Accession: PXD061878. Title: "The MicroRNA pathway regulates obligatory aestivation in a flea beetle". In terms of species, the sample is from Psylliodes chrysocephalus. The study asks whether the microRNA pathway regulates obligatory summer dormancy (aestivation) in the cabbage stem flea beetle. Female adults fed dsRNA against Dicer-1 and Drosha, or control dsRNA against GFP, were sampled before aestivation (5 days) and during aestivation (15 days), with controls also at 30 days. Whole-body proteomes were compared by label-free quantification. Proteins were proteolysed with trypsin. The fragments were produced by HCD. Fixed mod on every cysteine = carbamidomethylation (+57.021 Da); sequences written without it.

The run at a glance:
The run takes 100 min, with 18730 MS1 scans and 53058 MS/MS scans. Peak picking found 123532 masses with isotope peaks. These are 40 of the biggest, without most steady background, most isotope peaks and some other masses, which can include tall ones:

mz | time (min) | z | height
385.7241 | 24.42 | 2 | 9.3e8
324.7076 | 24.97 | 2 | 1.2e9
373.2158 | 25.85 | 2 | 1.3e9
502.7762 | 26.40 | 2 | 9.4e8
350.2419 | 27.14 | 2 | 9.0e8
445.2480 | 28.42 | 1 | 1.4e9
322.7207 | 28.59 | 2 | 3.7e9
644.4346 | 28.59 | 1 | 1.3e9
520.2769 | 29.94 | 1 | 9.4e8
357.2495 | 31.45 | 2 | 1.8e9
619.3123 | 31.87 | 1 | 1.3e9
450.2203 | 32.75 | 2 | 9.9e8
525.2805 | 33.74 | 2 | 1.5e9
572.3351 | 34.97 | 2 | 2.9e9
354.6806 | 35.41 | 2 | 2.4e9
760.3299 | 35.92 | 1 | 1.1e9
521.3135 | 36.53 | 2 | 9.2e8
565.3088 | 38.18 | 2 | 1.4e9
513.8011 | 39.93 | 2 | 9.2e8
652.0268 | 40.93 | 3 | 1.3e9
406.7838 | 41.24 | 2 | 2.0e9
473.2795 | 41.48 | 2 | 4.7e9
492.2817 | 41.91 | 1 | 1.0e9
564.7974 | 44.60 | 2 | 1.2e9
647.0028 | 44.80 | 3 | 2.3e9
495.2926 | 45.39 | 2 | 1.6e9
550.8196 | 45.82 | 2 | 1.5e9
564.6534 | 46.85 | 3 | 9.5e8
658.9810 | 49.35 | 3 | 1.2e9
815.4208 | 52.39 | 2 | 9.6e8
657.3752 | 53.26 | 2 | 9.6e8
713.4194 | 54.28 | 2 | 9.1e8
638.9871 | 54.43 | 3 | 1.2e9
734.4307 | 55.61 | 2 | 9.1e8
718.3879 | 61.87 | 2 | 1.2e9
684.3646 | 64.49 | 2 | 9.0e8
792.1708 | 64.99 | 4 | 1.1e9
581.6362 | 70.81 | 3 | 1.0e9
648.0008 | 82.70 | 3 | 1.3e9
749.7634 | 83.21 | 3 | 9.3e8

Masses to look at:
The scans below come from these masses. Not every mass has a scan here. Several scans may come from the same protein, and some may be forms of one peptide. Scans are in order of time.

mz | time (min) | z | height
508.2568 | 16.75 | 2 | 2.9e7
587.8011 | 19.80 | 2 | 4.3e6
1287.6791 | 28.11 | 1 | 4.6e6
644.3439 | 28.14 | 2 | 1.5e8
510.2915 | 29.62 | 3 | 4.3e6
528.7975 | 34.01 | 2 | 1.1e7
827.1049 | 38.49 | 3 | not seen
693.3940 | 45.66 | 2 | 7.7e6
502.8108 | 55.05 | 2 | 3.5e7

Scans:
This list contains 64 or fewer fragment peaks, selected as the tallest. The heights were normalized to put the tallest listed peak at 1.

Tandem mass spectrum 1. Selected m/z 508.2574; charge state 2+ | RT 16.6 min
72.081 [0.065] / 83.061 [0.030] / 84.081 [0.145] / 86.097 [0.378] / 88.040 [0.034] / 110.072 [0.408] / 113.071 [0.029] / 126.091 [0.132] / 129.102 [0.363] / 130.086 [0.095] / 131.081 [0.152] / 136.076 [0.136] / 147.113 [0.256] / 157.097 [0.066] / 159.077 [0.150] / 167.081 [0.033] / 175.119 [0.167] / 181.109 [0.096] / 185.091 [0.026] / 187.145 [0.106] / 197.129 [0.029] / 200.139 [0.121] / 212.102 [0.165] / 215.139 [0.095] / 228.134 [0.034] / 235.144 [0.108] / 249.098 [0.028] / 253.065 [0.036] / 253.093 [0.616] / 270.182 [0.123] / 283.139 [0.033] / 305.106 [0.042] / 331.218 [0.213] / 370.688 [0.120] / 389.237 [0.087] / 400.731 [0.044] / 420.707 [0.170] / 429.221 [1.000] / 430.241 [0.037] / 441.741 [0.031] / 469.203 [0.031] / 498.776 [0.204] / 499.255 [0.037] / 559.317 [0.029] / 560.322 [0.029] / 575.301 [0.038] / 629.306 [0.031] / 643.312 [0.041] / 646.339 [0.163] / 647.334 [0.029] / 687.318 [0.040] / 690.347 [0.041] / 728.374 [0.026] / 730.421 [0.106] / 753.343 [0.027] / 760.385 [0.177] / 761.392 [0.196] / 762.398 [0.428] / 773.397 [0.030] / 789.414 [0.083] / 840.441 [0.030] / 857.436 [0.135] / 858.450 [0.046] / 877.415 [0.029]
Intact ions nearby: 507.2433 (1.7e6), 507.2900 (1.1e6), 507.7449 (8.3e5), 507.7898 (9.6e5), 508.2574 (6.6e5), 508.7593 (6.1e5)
What each peak is: y1 147.113 | y3 389.237 | y5 575.301 | y6 646.339 | y7 760.385 | y8 857.436 | y8++ 429.221 | b2 159.077 | y1-H2O 129.102 | y1-NH3 130.086 | y6-NH3 629.306 | y8-NH3++ 420.707 | a2 131.081 | a3 228.134 | prec-H2O++ 499.255 | int(PNA) 283.139 | int(PNAAD) 469.203 | Imm-K-NH3 84.081 | Imm-L/I 86.097 | Imm-D 88.040
Hits: {"ASPNAADLEK": "99%"}
From: Large ribosomal subunit protein P2 (PSYICH_LOCUS11894, A0A9P0GIB5)

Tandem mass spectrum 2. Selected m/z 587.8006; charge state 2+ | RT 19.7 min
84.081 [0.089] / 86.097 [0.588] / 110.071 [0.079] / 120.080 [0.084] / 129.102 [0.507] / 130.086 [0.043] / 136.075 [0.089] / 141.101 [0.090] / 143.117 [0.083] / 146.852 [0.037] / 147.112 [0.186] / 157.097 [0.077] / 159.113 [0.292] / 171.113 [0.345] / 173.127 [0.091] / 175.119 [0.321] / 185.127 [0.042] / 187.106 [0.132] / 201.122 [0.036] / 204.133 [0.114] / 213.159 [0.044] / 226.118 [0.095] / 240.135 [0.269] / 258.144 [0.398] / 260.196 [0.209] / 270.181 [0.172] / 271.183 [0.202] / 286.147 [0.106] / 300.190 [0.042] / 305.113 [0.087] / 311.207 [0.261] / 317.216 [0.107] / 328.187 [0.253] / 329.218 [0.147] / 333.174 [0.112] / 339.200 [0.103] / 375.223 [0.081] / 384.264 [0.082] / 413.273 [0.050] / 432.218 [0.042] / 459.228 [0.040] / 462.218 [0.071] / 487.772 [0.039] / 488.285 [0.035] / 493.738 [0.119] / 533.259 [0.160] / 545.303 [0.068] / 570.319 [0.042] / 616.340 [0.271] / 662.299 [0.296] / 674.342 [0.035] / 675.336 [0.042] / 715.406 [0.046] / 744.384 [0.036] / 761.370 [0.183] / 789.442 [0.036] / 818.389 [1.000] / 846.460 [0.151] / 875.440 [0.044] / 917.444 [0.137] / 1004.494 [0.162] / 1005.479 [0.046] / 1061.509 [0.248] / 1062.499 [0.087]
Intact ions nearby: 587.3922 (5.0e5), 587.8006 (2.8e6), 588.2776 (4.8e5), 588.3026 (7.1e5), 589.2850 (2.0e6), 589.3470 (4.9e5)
What each peak is: y1 147.112 | y3 333.174 | y4 462.218 | y5 533.259 | y6 662.299 | y7 761.370 | y8 818.389 | y9 917.444 | y9++ 459.228 | y10 1004.494 | y11 1061.509 | b2 171.113 | b3 258.144 | y1-H2O 129.102 | y1-NH3 130.086 | y10-H2O++ 493.738 | b3-H2O 240.135 | b4-H2O 339.200 | a2 143.117 | int(VG) 157.097 | int(SV-CO) 159.113 | int(SV) 187.106 | Imm-K-NH3 84.081 | Imm-L/I 86.097
Hits: {"LGSVGVEAEGEK": "99%"}
From: Large ribosomal subunit protein P2 (PSYICH_LOCUS11894, A0A9P0GIB5)

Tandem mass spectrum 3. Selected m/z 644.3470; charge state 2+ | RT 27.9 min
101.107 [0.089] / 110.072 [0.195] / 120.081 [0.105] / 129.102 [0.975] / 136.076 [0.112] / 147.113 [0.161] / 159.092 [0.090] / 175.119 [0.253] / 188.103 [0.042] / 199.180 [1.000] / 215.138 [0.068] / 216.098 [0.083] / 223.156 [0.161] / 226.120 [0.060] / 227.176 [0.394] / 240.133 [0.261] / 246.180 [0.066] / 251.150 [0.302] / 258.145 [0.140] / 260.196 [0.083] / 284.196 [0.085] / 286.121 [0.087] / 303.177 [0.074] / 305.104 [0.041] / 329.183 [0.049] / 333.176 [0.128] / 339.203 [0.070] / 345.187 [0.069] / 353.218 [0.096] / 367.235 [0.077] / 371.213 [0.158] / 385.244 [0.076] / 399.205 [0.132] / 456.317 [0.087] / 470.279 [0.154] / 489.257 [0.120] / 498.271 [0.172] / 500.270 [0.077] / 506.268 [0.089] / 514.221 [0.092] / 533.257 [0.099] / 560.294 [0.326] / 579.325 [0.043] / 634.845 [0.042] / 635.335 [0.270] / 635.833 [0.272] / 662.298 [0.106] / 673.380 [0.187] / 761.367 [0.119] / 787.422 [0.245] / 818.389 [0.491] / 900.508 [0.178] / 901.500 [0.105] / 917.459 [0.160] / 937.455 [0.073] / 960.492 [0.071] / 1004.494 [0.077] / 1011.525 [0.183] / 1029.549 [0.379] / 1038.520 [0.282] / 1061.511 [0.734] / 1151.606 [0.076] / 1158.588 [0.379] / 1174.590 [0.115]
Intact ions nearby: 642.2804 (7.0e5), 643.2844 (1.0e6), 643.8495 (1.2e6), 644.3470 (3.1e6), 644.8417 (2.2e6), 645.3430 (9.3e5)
Against scan 2, the neutral mass is about 113.09 Da heavier. Recurring here: scan 2's y3, y5, y6, y7, y8, y9, y10 and y11.
What each peak is: y1 147.113 | y3 333.176 | y5 533.257 | y6 662.298 | y7 761.367 | y8 818.389 | y9 917.459 | y10 1004.494 | y11 1061.511 | y12 1174.590 | b2 227.176 | b3 284.196 | y1-H2O 129.102 | y2-H2O 258.145 | b4-H2O 353.218 | a2 199.180 | prec-H2O++ 635.335 | prec-NH3++ 635.833 | Imm-K 101.107
Hits: {"ILGSVGVEAEGEK": "90%"}
From: Large ribosomal subunit protein P2 (PSYICH_LOCUS11894, A0A9P0GIB5)

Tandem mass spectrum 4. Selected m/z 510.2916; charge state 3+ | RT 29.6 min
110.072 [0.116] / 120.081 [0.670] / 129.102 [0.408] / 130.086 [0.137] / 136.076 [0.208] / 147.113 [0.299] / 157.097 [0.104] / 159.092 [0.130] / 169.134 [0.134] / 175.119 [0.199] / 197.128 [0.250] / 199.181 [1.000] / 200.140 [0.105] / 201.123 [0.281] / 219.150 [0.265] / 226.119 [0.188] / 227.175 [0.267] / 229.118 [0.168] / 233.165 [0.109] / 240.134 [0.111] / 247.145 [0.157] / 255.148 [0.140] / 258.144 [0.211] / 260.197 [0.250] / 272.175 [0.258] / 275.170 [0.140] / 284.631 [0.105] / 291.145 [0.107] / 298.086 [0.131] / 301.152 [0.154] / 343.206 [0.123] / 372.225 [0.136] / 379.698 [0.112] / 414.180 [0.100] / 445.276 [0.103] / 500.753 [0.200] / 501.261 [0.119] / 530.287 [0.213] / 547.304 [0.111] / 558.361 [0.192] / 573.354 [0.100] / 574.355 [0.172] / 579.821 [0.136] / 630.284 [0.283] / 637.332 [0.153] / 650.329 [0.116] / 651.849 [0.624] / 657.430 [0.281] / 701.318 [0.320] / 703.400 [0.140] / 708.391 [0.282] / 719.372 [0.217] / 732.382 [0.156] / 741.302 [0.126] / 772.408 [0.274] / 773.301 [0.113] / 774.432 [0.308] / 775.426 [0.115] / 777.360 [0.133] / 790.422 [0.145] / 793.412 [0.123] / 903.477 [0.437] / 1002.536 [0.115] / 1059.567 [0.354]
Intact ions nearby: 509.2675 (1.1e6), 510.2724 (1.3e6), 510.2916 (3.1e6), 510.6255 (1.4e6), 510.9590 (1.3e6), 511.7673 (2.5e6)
Against scan 3, the neutral mass is about 241.17 Da heavier. The peaks in common include scan 3's b2 and y1. Moved by the same mass: scan 3's y3 to 574.355 (y5 here), y5 to 774.432 (y7 here), y6 to 903.477 (y8 here), y7 to 1002.536 (y9 here), y8 to 1059.567 (y10 here).
What each peak is: y1 147.113 | y2 260.197 | y5 574.355 | y6 703.400 | y7 774.432 | y8 903.477 | y9 1002.536 | y10 1059.567 | y10++ 530.287 | y11++ 579.821 | y13++ 651.849 | y14++ 708.391 | b2 227.175 | y1-H2O 129.102 | y1-NH3 130.086 | a2 199.181 | int(LGS-H2O) 240.134 | int(LGS) 258.144 | int(GSVG) 301.152
Hits: {"ILGSVGVEAEGEKLK": "99%"}
From: Large ribosomal subunit protein P2 (PSYICH_LOCUS11894, A0A9P0GIB5)

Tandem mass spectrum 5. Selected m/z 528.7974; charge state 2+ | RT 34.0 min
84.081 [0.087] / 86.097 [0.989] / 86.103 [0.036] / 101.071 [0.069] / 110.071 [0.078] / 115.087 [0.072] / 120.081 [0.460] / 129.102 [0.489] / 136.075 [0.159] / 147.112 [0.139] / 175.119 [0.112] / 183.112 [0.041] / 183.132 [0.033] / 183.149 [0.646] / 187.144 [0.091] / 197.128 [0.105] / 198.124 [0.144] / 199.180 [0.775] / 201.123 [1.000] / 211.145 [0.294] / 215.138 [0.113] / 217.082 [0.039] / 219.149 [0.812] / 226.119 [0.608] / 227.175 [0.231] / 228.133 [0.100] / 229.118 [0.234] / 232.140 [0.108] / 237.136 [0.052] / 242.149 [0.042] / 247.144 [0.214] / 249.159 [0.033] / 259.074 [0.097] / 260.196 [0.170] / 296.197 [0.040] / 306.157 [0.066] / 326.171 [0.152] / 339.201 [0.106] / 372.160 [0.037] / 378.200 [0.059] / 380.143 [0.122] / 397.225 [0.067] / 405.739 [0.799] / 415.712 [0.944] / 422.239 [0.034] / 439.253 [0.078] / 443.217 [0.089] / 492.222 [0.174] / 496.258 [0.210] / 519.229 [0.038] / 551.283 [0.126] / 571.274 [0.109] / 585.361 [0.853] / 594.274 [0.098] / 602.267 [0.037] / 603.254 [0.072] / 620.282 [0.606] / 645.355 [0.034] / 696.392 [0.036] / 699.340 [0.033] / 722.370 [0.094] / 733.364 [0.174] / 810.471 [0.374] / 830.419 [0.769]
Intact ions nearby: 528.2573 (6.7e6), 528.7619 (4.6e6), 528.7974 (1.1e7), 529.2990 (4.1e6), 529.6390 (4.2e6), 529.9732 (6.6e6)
What each peak is: y1 175.119 | y2 232.140 | y4 492.222 | y5 620.282 | y6 733.364 | y7 830.419 | y7++ 415.712 | b2 227.175 | y5-H2O 602.267 | y5-NH3 603.254 | a2 199.180 | int(PIQ) 339.201 | Imm-L/I 86.097 | Imm-Q 101.071
Hits: {"IIPIQMEGR": "99%"}
From: BAG domain-containing protein (PSYICH_LOCUS7888, A0A9P0GF97)

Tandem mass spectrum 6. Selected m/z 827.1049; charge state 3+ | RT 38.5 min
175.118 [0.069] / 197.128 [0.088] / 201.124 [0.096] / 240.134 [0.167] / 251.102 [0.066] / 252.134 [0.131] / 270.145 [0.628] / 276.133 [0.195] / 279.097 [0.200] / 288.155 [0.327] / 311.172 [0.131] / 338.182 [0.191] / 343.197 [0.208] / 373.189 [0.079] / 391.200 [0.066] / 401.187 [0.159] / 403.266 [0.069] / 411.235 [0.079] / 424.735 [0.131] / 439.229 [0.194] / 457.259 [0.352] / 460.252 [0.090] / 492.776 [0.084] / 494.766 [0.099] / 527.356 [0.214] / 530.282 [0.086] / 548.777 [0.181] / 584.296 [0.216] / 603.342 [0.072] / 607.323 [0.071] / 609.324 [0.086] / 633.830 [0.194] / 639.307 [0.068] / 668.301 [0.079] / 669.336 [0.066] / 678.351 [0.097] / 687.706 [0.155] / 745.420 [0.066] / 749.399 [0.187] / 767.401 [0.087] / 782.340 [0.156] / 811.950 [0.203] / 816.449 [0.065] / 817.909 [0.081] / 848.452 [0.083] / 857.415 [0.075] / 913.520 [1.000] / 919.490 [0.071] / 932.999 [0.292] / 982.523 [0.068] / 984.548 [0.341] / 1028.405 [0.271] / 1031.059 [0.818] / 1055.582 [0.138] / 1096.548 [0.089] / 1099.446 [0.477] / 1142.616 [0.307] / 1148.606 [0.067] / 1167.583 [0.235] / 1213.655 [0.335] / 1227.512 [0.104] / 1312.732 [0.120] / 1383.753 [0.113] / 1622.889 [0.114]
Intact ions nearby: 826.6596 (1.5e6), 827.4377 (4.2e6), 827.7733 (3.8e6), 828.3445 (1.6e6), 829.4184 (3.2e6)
What each peak is: y3 403.266 | y5 603.342 | y7 745.420 | y8 816.449 | y9 913.520 | y9++ 457.259 | y10 984.548 | y10++ 492.776 | y11 1055.582 | y12 1142.616 | y13 1213.655 | y13++ 607.323 | y14 1312.732 | y15 1383.753 | y18 1622.889 | y18++ 811.950 | y22++ 932.999 | y23++ 982.523 | y24++ 1031.059 | b2 201.124 | b3 288.155 | b10 857.415 | b13 1096.548 | b14 1167.583 | b3-H2O 270.145 | b4-H2O 401.187 | int(PV) 197.128 | int(APA) 240.134 | int(PVGG) 311.172 | int(PVGGGA) 439.229
Hits: {"LSSMPVGGGAPAAAVASAAPAAAAEQKK": "99%"}
From: Large ribosomal subunit protein P2 (PSYICH_LOCUS11894, A0A9P0GIB5)

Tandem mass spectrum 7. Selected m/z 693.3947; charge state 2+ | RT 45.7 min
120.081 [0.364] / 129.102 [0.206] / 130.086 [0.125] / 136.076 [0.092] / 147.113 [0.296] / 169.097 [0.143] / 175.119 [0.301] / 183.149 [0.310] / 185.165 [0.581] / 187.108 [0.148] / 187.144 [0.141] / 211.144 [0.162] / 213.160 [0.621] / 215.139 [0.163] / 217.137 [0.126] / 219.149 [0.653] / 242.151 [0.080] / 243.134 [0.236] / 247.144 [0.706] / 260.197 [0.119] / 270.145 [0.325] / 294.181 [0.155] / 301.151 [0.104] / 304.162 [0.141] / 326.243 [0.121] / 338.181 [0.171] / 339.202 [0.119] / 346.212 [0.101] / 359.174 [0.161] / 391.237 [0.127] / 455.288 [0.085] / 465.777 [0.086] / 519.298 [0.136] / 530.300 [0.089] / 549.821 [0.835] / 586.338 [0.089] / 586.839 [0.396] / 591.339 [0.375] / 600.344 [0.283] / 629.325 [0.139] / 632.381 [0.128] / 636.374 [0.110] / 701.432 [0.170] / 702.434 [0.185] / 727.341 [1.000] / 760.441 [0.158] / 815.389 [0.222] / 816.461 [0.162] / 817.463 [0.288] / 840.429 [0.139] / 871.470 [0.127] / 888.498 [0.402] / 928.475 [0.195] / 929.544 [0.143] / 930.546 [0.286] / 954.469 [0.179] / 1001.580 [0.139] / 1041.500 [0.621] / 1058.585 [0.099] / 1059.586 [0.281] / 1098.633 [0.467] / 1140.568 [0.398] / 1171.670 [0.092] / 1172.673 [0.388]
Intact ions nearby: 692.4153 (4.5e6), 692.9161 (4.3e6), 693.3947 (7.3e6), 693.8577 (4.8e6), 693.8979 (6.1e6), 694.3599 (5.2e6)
What each peak is: y1 147.113 | y2 260.197 | y3 391.237 | y4 519.298 | y5 632.381 | y6 760.441 | y7 888.498 | y8 1001.580 | y9 1098.633 | y9++ 549.821 | y10++ 600.344 | b2 187.108 | y1-H2O 129.102 | y1-NH3 130.086 | y7-NH3 871.470 | y10-H2O++ 591.339 | b2-H2O 169.097 | b3-H2O 270.145 | int(PIQ) 339.202
Hits: {"VSTPIQQIQMIK": "99%"}
From: BAG domain-containing protein (PSYICH_LOCUS7888, A0A9P0GF97)
Another precursor seems to contribute: LVLELDGELVKR/2 at m/z 692.41, with y1 175.119 | b2 213.160 | b3 326.243 | b4 455.288 | y6 701.432 | y7 816.461 | y8 929.544 | y9 1058.585 | y10 1171.670

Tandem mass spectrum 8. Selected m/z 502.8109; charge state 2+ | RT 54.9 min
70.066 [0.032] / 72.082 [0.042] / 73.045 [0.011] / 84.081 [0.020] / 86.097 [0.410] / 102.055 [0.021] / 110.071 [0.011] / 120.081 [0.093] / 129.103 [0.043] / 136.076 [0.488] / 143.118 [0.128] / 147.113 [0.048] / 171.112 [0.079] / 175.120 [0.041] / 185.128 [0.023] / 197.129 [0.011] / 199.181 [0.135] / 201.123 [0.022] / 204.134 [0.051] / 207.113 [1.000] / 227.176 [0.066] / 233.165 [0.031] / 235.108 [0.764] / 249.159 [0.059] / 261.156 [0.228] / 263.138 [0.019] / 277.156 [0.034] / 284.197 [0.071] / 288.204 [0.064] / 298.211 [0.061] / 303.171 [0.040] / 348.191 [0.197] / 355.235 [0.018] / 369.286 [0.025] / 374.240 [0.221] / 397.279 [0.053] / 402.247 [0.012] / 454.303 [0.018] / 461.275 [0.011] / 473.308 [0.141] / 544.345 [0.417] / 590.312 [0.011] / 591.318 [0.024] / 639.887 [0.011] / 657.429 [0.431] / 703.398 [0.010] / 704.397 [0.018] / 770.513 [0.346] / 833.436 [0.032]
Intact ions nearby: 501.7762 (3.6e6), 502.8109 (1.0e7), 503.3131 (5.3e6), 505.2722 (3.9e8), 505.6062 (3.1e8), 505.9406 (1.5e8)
What each peak is: y1 147.113 | y2 204.134 | y3 261.156 | y4 374.240 | y5 473.308 | y6 544.345 | y7 657.429 | y8 770.513 | b2 235.108 | b3 348.191 | b4 461.275 | y1-H2O 129.103 | a2 207.113 | int(AV-CO) 143.118 | int(AV) 171.112 | int(LA) 185.128 | int(LL-CO) 199.181 | int(LL) 227.176 | int(YL-CO) 249.159 | int(YL) 277.156 | int(LAV) 284.197 | int(LLA) 298.211 | int(LLAV) 397.279 | Imm-V 72.082 | Imm-K-NH3 84.081 | Imm-L/I 86.097 | Imm-Y 136.076
Hits: {"AYLLAVLGGK": "99%"}
From: Large ribosomal subunit protein P2 (PSYICH_LOCUS11894, A0A9P0GIB5)

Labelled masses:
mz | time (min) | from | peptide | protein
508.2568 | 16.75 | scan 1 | ASPNAADLEK | Large ribosomal subunit protein P2 (A0A9P0GIB5)
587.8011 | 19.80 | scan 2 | LGSVGVEAEGEK | Large ribosomal subunit protein P2 (A0A9P0GIB5)
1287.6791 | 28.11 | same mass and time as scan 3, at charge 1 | ILGSVGVEAEGEK | Large ribosomal subunit protein P2 (A0A9P0GIB5)
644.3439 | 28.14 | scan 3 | ILGSVGVEAEGEK | Large ribosomal subunit protein P2 (A0A9P0GIB5)
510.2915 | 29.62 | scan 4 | ILGSVGVEAEGEKLK | Large ribosomal subunit protein P2 (A0A9P0GIB5)
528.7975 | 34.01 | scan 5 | IIPIQMEGR | BAG domain-containing protein (A0A9P0GF97)
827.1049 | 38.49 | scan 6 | LSSMPVGGGAPAAAVASAAPAAAAEQKK | Large ribosomal subunit protein P2 (A0A9P0GIB5)
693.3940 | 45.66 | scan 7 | VSTPIQQIQMIK | BAG domain-containing protein (A0A9P0GF97)
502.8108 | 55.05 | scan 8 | AYLLAVLGGK | Large ribosomal subunit protein P2 (A0A9P0GIB5)

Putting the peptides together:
- Scans 1, 2, 3, 4, 6 and 8: 6 peptides of Large ribosomal subunit protein P2 (PSYICH_LOCUS11894, A0A9P0GIB5). These scans cover residues 6-40 and 62-89 of its 113 residues.
- Scans 5 and 7: 2 peptides of BAG domain-containing protein (PSYICH_LOCUS7888, A0A9P0GF97). These scans cover residues 242-250 and 343-354 of its 522 residues.